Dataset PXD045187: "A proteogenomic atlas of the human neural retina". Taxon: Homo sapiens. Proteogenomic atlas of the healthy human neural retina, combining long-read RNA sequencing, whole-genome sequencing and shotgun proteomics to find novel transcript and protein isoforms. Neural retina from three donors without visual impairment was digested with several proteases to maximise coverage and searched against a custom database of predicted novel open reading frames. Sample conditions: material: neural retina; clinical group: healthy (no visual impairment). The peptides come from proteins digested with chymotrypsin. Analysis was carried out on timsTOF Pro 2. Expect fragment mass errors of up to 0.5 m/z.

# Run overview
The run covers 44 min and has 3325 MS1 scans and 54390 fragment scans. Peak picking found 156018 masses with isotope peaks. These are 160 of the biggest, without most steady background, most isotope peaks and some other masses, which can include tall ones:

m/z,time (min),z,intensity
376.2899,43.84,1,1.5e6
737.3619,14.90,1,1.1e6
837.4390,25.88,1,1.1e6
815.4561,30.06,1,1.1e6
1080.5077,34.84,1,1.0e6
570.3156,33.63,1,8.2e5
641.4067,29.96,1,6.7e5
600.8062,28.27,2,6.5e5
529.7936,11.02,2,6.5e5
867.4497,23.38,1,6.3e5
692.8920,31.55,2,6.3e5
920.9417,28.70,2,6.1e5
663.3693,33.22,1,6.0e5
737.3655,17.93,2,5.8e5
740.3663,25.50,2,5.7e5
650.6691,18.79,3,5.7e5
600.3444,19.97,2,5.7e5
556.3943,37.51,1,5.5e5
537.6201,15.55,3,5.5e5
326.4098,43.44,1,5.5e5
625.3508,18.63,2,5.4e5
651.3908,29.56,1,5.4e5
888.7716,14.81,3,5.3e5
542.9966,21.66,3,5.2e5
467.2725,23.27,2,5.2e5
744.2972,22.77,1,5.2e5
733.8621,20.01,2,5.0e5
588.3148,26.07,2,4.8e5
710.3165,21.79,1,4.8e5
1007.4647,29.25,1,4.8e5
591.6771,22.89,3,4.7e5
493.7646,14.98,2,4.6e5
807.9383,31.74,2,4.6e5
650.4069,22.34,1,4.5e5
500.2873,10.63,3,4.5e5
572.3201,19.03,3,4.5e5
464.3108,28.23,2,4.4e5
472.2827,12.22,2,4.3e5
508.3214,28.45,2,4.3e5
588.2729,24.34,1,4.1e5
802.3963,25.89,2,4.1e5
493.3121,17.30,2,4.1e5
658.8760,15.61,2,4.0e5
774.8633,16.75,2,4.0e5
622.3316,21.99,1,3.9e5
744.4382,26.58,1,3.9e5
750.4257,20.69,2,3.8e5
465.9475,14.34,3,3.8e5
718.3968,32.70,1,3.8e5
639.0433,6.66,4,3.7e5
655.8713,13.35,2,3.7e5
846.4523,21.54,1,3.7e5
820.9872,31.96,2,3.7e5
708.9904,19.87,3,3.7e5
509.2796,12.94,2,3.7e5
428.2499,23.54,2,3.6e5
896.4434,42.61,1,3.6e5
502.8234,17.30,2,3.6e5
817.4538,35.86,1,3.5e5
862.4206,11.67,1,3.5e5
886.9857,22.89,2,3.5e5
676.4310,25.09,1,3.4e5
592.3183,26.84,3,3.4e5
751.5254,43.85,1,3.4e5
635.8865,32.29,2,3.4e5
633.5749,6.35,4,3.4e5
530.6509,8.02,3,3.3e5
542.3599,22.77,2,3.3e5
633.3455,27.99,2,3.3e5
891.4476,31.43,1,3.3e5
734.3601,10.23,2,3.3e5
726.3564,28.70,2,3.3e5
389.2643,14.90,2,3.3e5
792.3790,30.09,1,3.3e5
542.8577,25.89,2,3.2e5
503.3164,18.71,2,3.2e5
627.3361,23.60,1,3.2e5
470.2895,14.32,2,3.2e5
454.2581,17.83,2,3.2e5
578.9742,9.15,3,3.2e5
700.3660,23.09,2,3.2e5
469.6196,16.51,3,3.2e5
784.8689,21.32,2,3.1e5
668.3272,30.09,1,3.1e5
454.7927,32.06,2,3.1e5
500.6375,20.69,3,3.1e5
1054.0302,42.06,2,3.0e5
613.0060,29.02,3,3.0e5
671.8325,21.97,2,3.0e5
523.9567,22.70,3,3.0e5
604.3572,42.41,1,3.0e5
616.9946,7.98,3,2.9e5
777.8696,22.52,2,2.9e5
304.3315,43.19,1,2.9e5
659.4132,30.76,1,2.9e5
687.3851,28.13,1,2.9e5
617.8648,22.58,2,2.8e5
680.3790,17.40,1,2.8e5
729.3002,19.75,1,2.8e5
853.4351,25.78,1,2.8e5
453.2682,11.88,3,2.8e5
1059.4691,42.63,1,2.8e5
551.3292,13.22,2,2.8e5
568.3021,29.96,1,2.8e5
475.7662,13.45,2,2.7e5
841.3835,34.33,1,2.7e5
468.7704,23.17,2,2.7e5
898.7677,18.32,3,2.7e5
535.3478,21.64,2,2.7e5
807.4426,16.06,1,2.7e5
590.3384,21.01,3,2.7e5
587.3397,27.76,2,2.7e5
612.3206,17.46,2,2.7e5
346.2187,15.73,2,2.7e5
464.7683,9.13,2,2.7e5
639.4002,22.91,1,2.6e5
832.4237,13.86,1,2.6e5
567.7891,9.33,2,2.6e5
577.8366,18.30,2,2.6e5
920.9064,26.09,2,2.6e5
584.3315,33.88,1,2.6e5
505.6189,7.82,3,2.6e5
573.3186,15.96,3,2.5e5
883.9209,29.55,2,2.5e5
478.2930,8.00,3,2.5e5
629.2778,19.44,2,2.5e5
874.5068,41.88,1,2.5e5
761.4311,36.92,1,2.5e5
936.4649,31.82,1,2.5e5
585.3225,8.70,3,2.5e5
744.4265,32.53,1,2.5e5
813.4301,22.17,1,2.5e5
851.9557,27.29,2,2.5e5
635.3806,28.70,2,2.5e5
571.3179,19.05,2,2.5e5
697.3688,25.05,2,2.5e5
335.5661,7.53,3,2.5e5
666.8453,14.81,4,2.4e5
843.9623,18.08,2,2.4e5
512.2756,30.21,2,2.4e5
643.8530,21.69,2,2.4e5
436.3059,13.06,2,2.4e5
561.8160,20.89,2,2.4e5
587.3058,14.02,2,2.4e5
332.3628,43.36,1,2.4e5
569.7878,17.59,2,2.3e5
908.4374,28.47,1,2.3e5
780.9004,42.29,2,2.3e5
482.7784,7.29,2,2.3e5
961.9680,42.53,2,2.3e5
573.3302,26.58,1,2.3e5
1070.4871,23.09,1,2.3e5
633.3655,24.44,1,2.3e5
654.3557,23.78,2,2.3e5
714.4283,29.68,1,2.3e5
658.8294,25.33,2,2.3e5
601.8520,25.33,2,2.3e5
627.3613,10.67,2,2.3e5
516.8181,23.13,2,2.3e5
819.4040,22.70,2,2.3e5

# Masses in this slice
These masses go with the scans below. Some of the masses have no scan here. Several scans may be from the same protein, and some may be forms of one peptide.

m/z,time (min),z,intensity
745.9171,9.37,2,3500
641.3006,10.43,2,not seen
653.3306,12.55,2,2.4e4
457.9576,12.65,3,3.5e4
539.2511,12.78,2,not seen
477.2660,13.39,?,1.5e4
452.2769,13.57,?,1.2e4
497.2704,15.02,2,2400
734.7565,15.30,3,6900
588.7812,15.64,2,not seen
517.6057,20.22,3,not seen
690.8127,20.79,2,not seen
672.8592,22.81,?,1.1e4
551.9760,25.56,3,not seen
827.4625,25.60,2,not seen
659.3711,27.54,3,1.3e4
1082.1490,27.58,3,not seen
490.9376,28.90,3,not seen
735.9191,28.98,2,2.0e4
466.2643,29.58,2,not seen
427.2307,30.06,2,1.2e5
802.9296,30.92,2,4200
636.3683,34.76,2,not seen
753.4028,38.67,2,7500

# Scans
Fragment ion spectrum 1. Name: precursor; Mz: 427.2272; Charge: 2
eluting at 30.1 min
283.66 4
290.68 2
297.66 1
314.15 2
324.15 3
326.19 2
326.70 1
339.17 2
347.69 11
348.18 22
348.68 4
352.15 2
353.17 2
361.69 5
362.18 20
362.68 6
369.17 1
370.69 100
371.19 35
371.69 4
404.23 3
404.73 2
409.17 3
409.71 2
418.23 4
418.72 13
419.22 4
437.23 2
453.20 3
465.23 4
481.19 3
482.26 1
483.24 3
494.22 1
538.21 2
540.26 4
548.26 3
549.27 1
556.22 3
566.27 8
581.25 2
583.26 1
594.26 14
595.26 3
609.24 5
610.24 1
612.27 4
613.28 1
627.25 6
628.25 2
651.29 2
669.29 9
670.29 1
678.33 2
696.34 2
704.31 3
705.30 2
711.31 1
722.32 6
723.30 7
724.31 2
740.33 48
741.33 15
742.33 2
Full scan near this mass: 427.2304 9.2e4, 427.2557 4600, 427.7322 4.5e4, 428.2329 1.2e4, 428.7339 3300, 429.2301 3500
Fragment assignments: y3 (371.19); y5 (612.27); y6 (740.33); y6(2+) (370.69); b4 (483.24); y5-H2O (594.26); y6-H2O (722.32); y6-NH3 (723.30); b4-H2O (465.23); y5 iso1 (613.28); y6-NH3 iso1 (724.31); y6 iso1 (741.33)
Peptide call: LQQISQH [95%]
Source protein: UV excision repair protein RAD23 homolog B (RAD23B, P54727)

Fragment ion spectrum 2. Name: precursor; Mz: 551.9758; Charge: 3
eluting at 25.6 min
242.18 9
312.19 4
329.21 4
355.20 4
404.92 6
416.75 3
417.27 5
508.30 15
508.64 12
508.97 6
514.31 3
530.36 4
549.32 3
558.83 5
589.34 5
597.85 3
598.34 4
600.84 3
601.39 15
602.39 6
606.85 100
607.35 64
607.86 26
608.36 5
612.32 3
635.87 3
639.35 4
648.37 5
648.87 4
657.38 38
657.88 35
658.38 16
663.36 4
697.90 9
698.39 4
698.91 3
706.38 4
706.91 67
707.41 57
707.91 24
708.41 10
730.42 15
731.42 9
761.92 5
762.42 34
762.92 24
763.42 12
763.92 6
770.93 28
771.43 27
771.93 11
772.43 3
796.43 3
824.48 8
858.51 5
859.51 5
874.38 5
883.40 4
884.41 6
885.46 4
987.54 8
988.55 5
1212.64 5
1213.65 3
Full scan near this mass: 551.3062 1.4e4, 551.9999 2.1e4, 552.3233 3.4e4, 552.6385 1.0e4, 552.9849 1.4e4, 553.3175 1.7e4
Fragment assignments: y3 (417.27); y4 (530.36); y5 (601.39); y6 (730.42); y7 (858.51); y8 (987.54); y10 (1212.64); y10(2+) (606.85); y11(2+) (657.38); y12(2+) (706.91); y13(2+) (770.93); b2 (242.18); b7 (796.43); y12-H2O(2+) (697.90); b13(3+) or y13-H2O(3+) (508.30); y5 iso1 (602.39); y6 iso1 (731.42); y8 iso1 (988.55); y10 iso1 (1213.65)
Peptide call: IQVTPQEKEAIERL [99%]
Source protein: UV excision repair protein RAD23 homolog B (RAD23B, P54727) (or a close relative)

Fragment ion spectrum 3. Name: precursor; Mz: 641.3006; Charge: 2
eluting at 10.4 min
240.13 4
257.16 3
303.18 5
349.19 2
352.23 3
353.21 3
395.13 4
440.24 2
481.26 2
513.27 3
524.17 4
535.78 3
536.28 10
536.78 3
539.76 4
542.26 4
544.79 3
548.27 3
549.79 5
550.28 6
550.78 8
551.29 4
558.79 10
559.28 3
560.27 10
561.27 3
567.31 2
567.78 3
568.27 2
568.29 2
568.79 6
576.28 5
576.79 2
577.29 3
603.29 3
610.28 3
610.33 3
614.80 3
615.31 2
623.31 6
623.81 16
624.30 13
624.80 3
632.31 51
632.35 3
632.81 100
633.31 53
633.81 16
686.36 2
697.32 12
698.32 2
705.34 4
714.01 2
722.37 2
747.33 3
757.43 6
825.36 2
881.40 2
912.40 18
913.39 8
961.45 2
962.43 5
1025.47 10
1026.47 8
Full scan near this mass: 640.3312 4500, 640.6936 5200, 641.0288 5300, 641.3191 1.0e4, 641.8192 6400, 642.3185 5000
Fragment assignments: y2 (303.18); y4 (560.27); y5 (697.32); y5(2+) (349.19); y6 (825.36); y7 (912.40); y8 (1025.47); y8(2+) (513.27); b2 (257.16); b6 (722.37); b9(2+) (558.79); y4-H2O (542.26); b2-NH3 (240.13); b3-H2O (352.23); b3-NH3 (353.21); b4-NH3 (440.24); b5-H2O (567.31); b6-NH3 (705.34); b8-H2O (961.45); b8-NH3 (962.43); precursor-H2O(2+) (632.31); y4 iso1 (561.27); y5 iso1 (698.32); y7 iso1 (913.39); y8 iso1 (1026.47)
Peptide call: QQISQHQEHF [99%]
Source protein: UV excision repair protein RAD23 homolog B (RAD23B, P54727)

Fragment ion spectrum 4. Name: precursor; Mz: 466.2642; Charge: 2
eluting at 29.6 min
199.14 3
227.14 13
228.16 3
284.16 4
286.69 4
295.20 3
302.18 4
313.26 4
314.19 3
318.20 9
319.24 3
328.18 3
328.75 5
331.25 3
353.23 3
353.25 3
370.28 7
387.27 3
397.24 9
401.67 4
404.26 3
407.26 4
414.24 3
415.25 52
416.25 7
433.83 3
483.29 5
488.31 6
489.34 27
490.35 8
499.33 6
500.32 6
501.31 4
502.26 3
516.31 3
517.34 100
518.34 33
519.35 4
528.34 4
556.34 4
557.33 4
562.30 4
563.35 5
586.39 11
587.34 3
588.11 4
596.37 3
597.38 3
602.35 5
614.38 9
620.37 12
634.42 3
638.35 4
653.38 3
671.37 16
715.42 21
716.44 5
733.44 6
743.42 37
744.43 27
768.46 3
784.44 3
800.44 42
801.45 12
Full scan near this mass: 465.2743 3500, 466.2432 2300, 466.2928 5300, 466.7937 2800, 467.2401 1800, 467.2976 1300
Fragment assignments: y3 (318.20); y4 (415.25); y5 (562.30); b3 (313.26); b4 (370.28); b5 (517.34); b6 (614.38); b7 (743.42); b8 (800.44); y4-H2O (397.24); b3-H2O (295.20); b4-NH3 (353.23); b5-H2O (499.33); b5-NH3 (500.32); b6-H2O (596.37); b6-NH3 (597.38); a5 (489.34); a6 (586.39); a7 (715.42); y4 iso1 (416.25); b5 iso1 (518.34); b8 iso1 (801.45)
Peptide call: KALGFPEGL [99%]
Source protein: UV excision repair protein RAD23 homolog B (RAD23B, P54727)

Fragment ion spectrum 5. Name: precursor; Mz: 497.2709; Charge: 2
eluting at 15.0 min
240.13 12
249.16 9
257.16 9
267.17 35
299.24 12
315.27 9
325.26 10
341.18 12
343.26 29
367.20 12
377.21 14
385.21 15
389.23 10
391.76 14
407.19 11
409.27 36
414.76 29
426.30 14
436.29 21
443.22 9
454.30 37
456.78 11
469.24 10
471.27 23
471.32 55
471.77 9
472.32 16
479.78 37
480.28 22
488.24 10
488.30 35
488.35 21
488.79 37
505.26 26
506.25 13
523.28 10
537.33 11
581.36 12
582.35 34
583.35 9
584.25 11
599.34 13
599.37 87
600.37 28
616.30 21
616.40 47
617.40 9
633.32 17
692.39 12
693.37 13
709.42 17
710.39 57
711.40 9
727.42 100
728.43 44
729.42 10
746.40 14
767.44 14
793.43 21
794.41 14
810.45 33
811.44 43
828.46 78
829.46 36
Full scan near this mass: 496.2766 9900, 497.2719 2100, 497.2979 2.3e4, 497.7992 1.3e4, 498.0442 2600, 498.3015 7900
Fragment assignments: y2 (267.17); y4 (523.28); b3 (343.26); b4 (471.32); b5 (599.37); b6 (727.42); b7 (828.46); y2-H2O (249.16); y3-H2O (377.21); y4-H2O (505.26); y5-H2O (633.32); y6-H2O (746.40); b3-H2O (325.26); b5-H2O (581.36); b6-H2O (709.42); b7-H2O (810.45); a3 (315.27); precursor-H2O(2+) (488.30); b5 iso1 (600.37); b6 iso1 (728.43); b7 iso1 (829.46)
Peptide call: KTLQQQTF [99%]
Source protein: UV excision repair protein RAD23 homolog B (RAD23B, P54727) (or a close relative)

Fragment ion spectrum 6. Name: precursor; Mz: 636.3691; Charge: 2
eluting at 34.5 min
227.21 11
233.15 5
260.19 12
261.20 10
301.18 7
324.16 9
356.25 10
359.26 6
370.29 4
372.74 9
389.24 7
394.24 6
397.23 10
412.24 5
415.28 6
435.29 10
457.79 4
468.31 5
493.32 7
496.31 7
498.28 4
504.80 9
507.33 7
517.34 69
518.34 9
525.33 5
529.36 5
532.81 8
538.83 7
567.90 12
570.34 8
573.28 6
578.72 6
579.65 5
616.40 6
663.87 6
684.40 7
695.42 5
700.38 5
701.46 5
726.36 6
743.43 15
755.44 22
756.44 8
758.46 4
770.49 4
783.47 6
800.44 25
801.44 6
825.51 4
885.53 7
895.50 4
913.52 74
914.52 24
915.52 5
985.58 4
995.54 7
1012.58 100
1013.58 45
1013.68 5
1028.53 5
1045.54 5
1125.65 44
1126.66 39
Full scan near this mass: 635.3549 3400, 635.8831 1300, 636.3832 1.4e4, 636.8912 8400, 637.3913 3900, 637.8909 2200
Relative to scan 4, the neutral mass is about 340.21 Da heavier. The peaks in common include scan 4's b4, b5, b7 and b8. Moved by the same mass: scan 4's y4 to 755.44 (y7 here).
Fragment assignments: y2 (260.19); y3 (359.26); y5 (529.36); y7 (755.44); b4 (370.29); b5 (517.34); b7 (743.43); b8 (800.44); b9 (913.52); b10 (1012.58); b11 (1125.65); b7-NH3 (726.36); b8-NH3 (783.47); b9-H2O (895.50); b10-NH3 (995.54); b5 iso1 (518.34); y7 iso1 (756.44); b8 iso1 (801.44); b9 iso1 (914.52); b10 iso1 (1013.58); b11 iso1 (1126.66)
Peptide call: KALGFPEGLVIQ [99%]
Source protein: UV excision repair protein RAD23 homolog B (RAD23B, P54727)

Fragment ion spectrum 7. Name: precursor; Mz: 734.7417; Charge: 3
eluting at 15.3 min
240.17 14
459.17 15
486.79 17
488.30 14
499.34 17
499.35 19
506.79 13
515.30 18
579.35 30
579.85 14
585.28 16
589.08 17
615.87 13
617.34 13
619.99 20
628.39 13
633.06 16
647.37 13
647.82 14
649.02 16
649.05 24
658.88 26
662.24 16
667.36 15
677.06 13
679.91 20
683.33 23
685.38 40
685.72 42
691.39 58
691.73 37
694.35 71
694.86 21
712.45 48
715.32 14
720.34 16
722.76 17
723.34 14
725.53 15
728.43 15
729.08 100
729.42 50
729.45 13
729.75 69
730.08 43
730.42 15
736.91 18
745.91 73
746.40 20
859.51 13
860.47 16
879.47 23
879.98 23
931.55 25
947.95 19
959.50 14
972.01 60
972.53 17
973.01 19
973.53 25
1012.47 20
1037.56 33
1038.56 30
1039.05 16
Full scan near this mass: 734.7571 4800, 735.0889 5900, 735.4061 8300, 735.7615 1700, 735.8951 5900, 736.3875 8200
Fragment assignments: y7 (712.45); y8 (859.51); y12(2+) (615.87); y13(2+) (679.91); y18(2+) (973.53); y19(2+) (1037.56); b4 (499.35); b5 (628.39); b6 (715.32); b8 (972.53); b8(2+) (486.79); b10(2+) (579.35); b13(2+) (745.91); b16(2+) (879.47); b18(2+) (972.01); b19(3+) (691.39); y7-H2O (694.35); b2-H2O (240.17); precursor-H2O(3+) (729.08)
Peptide call: KEKIESEKGKDAFPVAGQKL [99%]
Source protein: UV excision repair protein RAD23 homolog B (RAD23B, P54727)

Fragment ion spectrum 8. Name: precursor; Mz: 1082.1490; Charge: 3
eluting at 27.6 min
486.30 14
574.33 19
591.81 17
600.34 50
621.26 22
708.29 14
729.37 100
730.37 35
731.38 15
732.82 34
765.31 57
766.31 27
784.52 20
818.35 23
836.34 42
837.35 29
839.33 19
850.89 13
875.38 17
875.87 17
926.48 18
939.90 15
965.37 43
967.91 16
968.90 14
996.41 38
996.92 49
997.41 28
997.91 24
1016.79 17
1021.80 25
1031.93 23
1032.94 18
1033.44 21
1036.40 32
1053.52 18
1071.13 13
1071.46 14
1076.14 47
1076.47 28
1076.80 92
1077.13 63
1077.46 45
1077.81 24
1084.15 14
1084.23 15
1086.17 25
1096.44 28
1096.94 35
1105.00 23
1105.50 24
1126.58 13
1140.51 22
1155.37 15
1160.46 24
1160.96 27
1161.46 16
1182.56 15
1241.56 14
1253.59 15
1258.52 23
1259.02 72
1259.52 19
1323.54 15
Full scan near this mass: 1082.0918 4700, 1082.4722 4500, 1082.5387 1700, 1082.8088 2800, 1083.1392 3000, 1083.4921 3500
Fragment assignments: y5 (621.26); y6 (708.29); y7 (765.31); y8 (836.34); y9 (965.37); y10 (1036.40); y16(2+) (732.82); y21(2+) (875.38); y23(2+) (967.91); y24(2+) (996.41); y25(2+) (1031.93); y26(2+) (1096.94); y27(2+) (1160.96); y29(2+) (1259.02); y30(2+) (1323.54); b4 (486.30); b5 (600.34); b6 (729.37); b9 (1053.52); b10 (1182.56); b11 (1253.59); b25(2+) (1105.50); b26(2+) (1140.51); y19(2+) or y8-H2O (818.35); precursor-H2O(3+) (1076.14); b6 iso1 (730.37); y7 iso1 (766.31)
Peptide call: IQMLNEPVQEAGGQGGGGGGGSGGIAEAGSGHMNY [99%]
Source protein: UV excision repair protein RAD23 homolog B (RAD23B, P54727)

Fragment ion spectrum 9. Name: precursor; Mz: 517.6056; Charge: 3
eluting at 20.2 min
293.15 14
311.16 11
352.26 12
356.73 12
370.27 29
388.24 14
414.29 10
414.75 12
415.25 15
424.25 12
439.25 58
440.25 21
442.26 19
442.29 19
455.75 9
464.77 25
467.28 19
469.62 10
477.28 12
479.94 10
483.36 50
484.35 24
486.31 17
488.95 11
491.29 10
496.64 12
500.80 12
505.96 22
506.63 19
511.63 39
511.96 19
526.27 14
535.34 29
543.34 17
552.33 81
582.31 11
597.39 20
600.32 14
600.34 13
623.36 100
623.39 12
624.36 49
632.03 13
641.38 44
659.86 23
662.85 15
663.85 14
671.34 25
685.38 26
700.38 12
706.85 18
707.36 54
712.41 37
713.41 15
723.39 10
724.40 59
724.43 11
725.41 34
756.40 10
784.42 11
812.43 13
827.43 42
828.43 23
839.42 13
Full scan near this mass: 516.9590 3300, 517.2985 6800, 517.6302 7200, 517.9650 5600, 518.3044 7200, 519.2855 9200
Fragment assignments: y2 (311.16); y3 (439.25); y4 (552.33); y5 (623.36); y6 (724.40); y7 (839.42); b4 (370.27); b5 (483.36); b6 (597.39); b7(2+) (356.73); b8 (827.43); b9(2+) (464.77); b13(2+) (685.38); y2-H2O (293.15); y6-NH3 (707.36); b4-H2O (352.26); b8(2+) or b12(3+) (414.29); precursor-H2O(3+) (511.63); y3 iso1 (440.25); b8 iso1 (828.43)
Peptide call: AGKILNDDTALKEY [99%]
Source protein: UV excision repair protein RAD23 homolog B (RAD23B, P54727)

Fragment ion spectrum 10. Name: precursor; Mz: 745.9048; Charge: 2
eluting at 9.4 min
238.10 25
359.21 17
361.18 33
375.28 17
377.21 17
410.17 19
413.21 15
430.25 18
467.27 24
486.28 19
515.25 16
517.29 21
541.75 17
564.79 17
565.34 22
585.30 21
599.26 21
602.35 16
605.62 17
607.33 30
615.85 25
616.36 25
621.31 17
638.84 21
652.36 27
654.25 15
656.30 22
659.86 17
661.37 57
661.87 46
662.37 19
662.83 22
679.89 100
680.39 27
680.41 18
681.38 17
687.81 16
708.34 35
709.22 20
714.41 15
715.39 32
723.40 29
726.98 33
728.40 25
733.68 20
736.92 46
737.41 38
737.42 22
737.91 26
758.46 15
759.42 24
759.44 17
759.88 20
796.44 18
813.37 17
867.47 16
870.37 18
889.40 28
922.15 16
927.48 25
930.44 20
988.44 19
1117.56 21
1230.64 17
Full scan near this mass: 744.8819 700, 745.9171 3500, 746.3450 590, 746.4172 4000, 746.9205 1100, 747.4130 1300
Fragment assignments: y11(2+) (659.86); b4 (430.25); b5 (517.29); b7 (758.46); b9 (988.44); b10 (1117.56); b11 (1230.64); b12(2+) (679.89); b4-NH3 (413.21); b8-NH3 (870.37); precursor-H2O(2+) (736.92)
Peptide call: TAEKSKIETEIKN [99%]
Source protein: Calcyclin-binding protein (CACYBP, Q9HB71)

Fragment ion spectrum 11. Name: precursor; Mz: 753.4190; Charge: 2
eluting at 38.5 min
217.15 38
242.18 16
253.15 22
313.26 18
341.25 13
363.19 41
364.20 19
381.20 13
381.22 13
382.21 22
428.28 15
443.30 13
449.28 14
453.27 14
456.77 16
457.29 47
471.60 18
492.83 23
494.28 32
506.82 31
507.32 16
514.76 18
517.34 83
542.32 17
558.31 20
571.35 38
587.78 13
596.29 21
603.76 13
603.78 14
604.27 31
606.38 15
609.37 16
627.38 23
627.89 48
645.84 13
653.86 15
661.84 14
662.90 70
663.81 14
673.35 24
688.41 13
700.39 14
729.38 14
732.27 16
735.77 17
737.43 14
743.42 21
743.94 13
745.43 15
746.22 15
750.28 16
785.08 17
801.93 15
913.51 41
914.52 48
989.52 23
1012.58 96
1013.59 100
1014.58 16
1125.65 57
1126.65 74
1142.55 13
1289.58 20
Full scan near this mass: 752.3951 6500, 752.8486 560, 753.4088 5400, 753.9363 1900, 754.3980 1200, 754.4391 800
Against scan 6, the neutral mass is about 234.10 Da heavier. The peaks in common include that scan's b5, b7, b9, b10 and b11. Shifted by that mass: that scan's y2 to 494.28 (y4 here), y7 to 989.52 (y9 here).
Fragment assignments: y2 (253.15); y3 (381.20); y4 (494.28); y9 (989.52); b3 (313.26); b5 (517.34); b7 (743.42); b9 (913.51); b9(2+) (457.29); b10 (1012.58); b10(2+) (506.82); b11 (1125.65); b12(2+) (627.38); b13(2+) (662.90); y3-H2O (363.19); y6-H2O (688.41); b6-H2O (596.29)
Peptide call: KALGFPEGLVIQAY [99%]
Source protein: UV excision repair protein RAD23 homolog B (RAD23B, P54727)

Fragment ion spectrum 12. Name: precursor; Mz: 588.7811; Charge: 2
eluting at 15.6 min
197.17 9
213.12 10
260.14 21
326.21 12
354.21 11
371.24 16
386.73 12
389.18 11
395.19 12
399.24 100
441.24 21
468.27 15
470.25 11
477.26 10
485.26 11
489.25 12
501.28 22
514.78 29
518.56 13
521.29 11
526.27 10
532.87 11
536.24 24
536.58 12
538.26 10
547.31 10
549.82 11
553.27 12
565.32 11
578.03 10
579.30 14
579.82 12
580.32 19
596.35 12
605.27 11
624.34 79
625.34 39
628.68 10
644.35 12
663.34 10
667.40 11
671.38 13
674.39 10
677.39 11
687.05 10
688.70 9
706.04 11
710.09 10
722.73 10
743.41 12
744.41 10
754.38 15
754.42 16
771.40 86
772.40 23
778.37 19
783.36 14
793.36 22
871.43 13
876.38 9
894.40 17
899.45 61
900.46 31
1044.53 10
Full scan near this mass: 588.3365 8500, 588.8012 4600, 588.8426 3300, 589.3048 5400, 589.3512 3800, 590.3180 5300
Fragment assignments: y4 (553.27); y6 (778.37); b3 (399.24); b5 (624.34); b6 (771.40); b7 (899.45); y2-H2O (260.14); y3-NH3 (389.18); y4-NH3 (536.24); b6-NH3 (754.42); a3 (371.24); precursor-H2O(2+) (579.82); b5 iso1 (625.34); b6 iso1 (772.40); b7 iso1 (900.46)
Peptide call: RNQPQFQQM [99%]
Source protein: UV excision repair protein RAD23 homolog B (RAD23B, P54727)

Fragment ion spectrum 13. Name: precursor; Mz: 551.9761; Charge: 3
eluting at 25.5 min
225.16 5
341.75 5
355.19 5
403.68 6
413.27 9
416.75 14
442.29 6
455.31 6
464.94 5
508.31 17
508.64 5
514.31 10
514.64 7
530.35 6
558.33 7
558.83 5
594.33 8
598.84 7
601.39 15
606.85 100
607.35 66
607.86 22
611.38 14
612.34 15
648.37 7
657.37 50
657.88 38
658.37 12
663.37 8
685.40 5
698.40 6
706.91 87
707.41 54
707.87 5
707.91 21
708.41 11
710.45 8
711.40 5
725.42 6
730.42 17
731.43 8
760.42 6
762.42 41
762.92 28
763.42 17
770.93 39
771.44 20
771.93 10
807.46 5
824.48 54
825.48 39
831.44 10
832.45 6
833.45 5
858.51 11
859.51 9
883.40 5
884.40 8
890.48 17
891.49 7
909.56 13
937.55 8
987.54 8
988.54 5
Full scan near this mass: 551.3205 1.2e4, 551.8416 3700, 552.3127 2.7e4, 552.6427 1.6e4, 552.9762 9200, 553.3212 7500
The same precursor as scan 2 and at about the same time. Shared peaks include that scan's y5, y6, y7, y8, y10(2+), y11(2+), y12(2+) and y13(2+).
Fragment assignments: y4 (530.35); y5 (601.39); y6 (730.42); y7 (858.51); y8 (987.54); y9(2+) (558.33); y10(2+) (606.85); y11(2+) (657.37); y12(2+) (706.91); y13(2+) (770.93); y13(3+) (514.31); b4 (442.29); b2-NH3 (225.16); b13(3+) or y13-H2O(3+) (508.31); y6 iso1 (731.43); y8 iso1 (988.54)
Peptide call: IQVTPQEKEAIERL [99%]
Source protein: UV excision repair protein RAD23 homolog B (RAD23B, P54727) (or a close relative)

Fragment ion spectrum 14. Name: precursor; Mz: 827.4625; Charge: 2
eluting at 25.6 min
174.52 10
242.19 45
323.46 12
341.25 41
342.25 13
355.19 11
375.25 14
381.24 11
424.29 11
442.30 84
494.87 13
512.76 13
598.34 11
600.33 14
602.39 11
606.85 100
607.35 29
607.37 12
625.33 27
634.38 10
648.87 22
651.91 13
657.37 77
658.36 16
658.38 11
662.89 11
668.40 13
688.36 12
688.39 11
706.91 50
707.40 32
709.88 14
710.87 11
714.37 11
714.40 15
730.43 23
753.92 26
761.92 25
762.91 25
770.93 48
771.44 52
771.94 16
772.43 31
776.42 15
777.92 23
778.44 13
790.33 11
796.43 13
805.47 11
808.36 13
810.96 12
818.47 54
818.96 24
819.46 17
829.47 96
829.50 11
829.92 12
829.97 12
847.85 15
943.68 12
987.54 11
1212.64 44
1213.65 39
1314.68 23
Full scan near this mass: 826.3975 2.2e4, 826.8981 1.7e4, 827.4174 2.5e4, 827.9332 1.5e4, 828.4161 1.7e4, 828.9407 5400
The same neutral mass as scan 13, in a different charge state and at about the same time. Recurring here: that scan's b4, y6, y8, y10(2+), y11(2+), y12(2+) and y13(2+).
Fragment assignments: y6 (730.43); y8 (987.54); y10 (1212.64); y10(2+) (606.85); y11(2+) (657.37); y12(2+) (706.91); y13(2+) (770.93); b2 (242.19); b3 (341.25); b4 (442.30); b7 (796.43); b4-H2O (424.29); b7-H2O (778.44); b13(2+) or y13-H2O(2+) (761.92); precursor-H2O(2+) (818.47); y10 iso1 (1213.65)
Peptide call: IQVTPQEKEAIERL [99%]
Source protein: UV excision repair protein RAD23 homolog B (RAD23B, P54727) (or a close relative)

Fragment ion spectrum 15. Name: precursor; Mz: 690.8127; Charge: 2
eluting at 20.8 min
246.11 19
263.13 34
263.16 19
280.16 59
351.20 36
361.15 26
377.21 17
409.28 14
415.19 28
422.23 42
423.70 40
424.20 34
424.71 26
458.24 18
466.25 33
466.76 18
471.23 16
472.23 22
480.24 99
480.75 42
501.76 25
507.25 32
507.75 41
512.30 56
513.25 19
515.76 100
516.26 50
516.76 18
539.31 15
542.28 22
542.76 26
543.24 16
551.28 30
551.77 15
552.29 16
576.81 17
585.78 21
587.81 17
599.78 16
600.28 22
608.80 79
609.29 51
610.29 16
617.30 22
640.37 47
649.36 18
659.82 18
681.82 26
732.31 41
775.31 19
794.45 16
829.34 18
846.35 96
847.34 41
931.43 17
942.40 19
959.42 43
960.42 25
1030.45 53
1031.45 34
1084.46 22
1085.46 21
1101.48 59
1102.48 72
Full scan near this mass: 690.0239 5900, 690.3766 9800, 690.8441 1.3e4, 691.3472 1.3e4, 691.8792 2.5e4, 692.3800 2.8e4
Fragment assignments: y2 (280.16); y3 (351.20); y4 (422.23); y6 (649.36); b3 (361.15); b6 (732.31); b7 (846.35); b7(2+) (423.70); b8 (959.42); b8(2+) (480.24); b9 (1030.45); b9(2+) (515.76); b10 (1101.48); b10(2+) (551.28); y2-NH3 (263.16); b4-H2O (471.23); b4-NH3 (472.23); b7-NH3 (829.34); b8-NH3 (942.40); b10-NH3 (1084.46); a8 (931.43); precursor-H2O(2+) (681.82); b7 iso1 (847.34); b8 iso1 (960.42); b9 iso1 (1031.45)
Peptide call: AC[Carbamidomethyl]EKNENLAANF [99%]
Source protein: UV excision repair protein RAD23 homolog B (RAD23B, P54727) (or a close relative)

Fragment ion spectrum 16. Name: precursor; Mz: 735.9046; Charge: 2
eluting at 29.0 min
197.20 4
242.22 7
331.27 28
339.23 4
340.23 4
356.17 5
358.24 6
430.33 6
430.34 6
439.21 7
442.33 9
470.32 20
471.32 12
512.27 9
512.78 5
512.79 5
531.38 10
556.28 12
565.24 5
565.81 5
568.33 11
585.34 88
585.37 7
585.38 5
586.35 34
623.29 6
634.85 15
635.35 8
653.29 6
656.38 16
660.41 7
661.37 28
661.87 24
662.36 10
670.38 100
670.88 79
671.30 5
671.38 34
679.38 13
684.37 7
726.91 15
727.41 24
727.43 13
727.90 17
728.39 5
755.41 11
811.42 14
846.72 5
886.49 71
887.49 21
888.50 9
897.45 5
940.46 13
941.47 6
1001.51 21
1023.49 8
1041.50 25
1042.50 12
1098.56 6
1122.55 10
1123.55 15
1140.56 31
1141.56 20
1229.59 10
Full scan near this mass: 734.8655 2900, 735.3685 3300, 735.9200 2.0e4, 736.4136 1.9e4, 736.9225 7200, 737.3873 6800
Fragment assignments: y3 (331.27); y4 (430.34); y5 (531.38); y6 (660.41); y8 (886.49); y9 (1001.51); y11 (1229.59); b2 (242.22); b4 (470.32); b5 (585.34); b7 (811.42); b8 (940.46); b9 (1041.50); b10 (1140.56); b11(2+) (634.85); b12(2+) (670.38); b3-H2O (339.23); b3-NH3 (340.23); b5-NH3 (568.33); b9-H2O (1023.49); b10-H2O (1122.55); b10-NH3 (1123.55); a4 (442.33); precursor-H2O(2+) (726.91); y8 iso1 (887.49); b8 iso1 (941.47); b9 iso1 (1042.50); b10 iso1 (1141.56)
Peptide call: KIDIDPEETVKAL [99%]
Source protein: UV excision repair protein RAD23 homolog B (RAD23B, P54727)

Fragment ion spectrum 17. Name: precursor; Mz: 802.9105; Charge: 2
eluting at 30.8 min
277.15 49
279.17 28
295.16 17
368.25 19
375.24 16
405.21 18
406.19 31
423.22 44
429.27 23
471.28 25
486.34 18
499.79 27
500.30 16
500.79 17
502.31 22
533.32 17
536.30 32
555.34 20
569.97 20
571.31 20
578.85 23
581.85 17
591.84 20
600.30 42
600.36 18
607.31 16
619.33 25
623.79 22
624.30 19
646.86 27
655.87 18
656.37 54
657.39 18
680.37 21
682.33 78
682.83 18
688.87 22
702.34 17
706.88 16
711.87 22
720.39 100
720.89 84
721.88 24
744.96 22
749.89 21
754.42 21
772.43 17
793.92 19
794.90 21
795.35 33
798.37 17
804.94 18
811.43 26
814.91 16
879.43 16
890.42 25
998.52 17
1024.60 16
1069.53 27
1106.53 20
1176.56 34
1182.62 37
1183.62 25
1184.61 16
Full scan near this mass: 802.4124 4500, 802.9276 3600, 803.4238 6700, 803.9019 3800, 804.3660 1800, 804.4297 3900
Fragment assignments: y2 (295.16); y3 (423.22); y4 (536.30); y5 (607.31); y8 (890.42); y11 (1176.56); y13(2+) (688.87); b4 (429.27); b5 (500.30); b8 (772.43); b10 (998.52); b11 (1069.53); b12 (1182.62); b14(2+) (720.39); y2-H2O (277.15); y3-H2O (405.21); y3-NH3 (406.19); b8-H2O (754.42); precursor-H2O(2+) (793.92); b12 iso1 (1183.62)
Peptide call: LDSLASKGPEALQEF [99%]
Source protein: Transcriptional regulator QRICH1 (QRICH1, Q2TAL8)

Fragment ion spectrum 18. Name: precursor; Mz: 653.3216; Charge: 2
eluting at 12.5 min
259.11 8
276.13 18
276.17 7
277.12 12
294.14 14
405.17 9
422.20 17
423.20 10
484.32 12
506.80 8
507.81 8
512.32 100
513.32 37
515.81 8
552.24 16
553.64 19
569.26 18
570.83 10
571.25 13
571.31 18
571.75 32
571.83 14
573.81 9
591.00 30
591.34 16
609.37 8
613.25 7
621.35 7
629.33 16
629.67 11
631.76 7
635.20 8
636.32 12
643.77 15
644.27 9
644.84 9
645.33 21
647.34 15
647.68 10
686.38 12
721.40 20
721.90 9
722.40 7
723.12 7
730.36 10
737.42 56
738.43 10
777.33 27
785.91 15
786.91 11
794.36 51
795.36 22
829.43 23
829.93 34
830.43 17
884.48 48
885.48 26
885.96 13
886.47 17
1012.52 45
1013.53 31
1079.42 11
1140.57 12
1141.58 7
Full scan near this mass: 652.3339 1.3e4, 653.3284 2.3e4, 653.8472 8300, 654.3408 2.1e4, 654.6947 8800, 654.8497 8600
Fragment assignments: y2 (294.14); y3 (422.20); y4 (569.26); y6 (794.36); b4 (512.32); b5 (609.37); b6 (737.42); b7 (884.48); b8 (1012.52); b9 (1140.57); y2-H2O (276.13); y3-NH3 (405.17); y4-NH3 (552.24); y6-NH3 (777.33); b5-H2O (591.34); a4 (484.32); precursor-H2O(2+) (644.27); b4 iso1 (513.32); b6 iso1 (738.43); y6 iso1 (795.36); b7 iso1 (885.48); b8 iso1 (1013.53); b9 iso1 (1141.58)
Peptide call: LRNQPQFQQM[Oxidation] [99%]
Source protein: UV excision repair protein RAD23 homolog B (RAD23B, P54727)

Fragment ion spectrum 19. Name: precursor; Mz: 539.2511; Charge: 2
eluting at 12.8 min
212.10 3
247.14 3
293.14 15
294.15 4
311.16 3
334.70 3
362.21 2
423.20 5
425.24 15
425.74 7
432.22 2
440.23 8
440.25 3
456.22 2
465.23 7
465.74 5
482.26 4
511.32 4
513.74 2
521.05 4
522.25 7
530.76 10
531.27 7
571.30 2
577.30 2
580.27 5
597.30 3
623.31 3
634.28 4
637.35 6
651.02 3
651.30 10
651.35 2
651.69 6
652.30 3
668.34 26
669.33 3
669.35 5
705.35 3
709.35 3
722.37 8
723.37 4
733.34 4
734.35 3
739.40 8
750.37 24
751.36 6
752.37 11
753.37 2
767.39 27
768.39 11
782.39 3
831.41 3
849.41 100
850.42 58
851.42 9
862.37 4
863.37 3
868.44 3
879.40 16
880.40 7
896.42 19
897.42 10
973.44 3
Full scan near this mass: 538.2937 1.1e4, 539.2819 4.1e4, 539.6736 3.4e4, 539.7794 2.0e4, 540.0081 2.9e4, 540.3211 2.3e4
Fragment assignments: y2 (311.16); y5 (637.35); y6 (752.37); y7 (849.41); y7(2+) (425.24); y8(2+) (482.26); b5 (597.30); b6 (668.34); b7 (767.39); b8 (896.42); y2-H2O (293.14); y7-H2O (831.41); b2-NH3 (212.10); b4-H2O (423.20); b5-NH3 (580.27); b6-NH3 (651.30); b7-NH3 (750.37); b8-NH3 (879.40); a7 (739.40); a8 (868.44); b6 iso1 (669.33); b7-NH3 iso1 (751.36); y6 iso1 (753.37); b7 iso1 (768.39); y7 iso1 (850.42); b8-NH3 iso1 (880.40); b8 iso1 (897.42)
Peptide call: NNPDRAVEY [99%]
Source protein: UV excision repair protein RAD23 homolog B (RAD23B, P54727)

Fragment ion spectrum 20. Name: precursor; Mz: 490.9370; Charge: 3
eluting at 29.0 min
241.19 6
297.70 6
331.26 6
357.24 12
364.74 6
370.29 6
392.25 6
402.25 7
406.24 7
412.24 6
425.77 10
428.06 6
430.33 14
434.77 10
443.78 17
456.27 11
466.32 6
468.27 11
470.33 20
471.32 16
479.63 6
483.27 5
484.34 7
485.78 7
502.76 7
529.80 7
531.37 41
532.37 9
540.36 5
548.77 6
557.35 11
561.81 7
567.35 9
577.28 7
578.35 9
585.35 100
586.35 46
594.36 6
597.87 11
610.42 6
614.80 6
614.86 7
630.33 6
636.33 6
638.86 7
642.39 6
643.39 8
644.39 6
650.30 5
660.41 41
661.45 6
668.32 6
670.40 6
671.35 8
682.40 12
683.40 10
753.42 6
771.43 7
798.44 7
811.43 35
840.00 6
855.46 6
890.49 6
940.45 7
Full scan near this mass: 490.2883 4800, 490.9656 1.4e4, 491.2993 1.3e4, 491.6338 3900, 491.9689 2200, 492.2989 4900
Same neutral mass as scan 16, at another charge and at about the same time. Shared peaks include scan 16's b5, b7, b8, b12(2+), y3, y4, y5 and y6.
Fragment assignments: y3 (331.26); y4 (430.33); y5 (531.37); y6 (660.41); y8(2+) (443.78); b3 (357.24); b4 (470.33); b5 (585.35); b6 (682.40); b7 (811.43); b7(2+) (406.24); b8 (940.45); b12(2+) (670.40); y6-NH3 (643.39); y8-H2O(2+) (434.77); b5-H2O (567.35); a5 (557.35); y5 iso1 (532.37); b5 iso1 (586.35); y6 iso1 (661.45)
Peptide call: KIDIDPEETVKAL [99%]
Source protein: UV excision repair protein RAD23 homolog B (RAD23B, P54727)

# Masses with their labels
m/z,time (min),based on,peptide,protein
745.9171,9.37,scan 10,TAEKSKIETEIKN,CACYBP
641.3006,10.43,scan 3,QQISQHQEHF,RAD23B
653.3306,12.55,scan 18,LRNQPQFQQM[Oxidation],RAD23B
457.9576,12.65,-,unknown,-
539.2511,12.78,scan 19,NNPDRAVEY,RAD23B
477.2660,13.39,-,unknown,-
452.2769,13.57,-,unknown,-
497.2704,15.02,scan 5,KTLQQQTF,RAD23B (or a close relative)
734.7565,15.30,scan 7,KEKIESEKGKDAFPVAGQKL,RAD23B
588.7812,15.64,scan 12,RNQPQFQQM,RAD23B
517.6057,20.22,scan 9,AGKILNDDTALKEY,RAD23B
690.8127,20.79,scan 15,AC[Carbamidomethyl]EKNENLAANF,RAD23B (or a close relative)
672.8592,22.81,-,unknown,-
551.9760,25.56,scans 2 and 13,IQVTPQEKEAIERL,RAD23B (or a close relative)
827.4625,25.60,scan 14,IQVTPQEKEAIERL,RAD23B (or a close relative)
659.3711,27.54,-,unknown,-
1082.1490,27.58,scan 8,IQMLNEPVQEAGGQGGGGGGGSGGIAEAGSGHMNY,RAD23B
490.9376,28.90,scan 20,KIDIDPEETVKAL,RAD23B
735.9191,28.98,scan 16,KIDIDPEETVKAL,RAD23B
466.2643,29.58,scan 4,KALGFPEGL,RAD23B
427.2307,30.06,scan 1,LQQISQH,RAD23B
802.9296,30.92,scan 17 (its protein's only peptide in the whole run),LDSLASKGPEALQEF,QRICH1 (rests on one peptide)
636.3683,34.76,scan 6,KALGFPEGLVIQ,RAD23B
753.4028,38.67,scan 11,KALGFPEGLVIQAY,RAD23B

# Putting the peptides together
- Scans 1, 2, 3, 4, 5, 6, 7, 8, 9, 11, 12, 13, 14, 15, 16, 18, 19 and 20: 15 peptides of UV excision repair protein RAD23 homolog B (RAD23B, P54727). These scans cover residues 6-46, 49-62, 216-224, 279-288, 314-387 and 389-400 of its 409 residues. 3 of the peptides could also come from a close relative.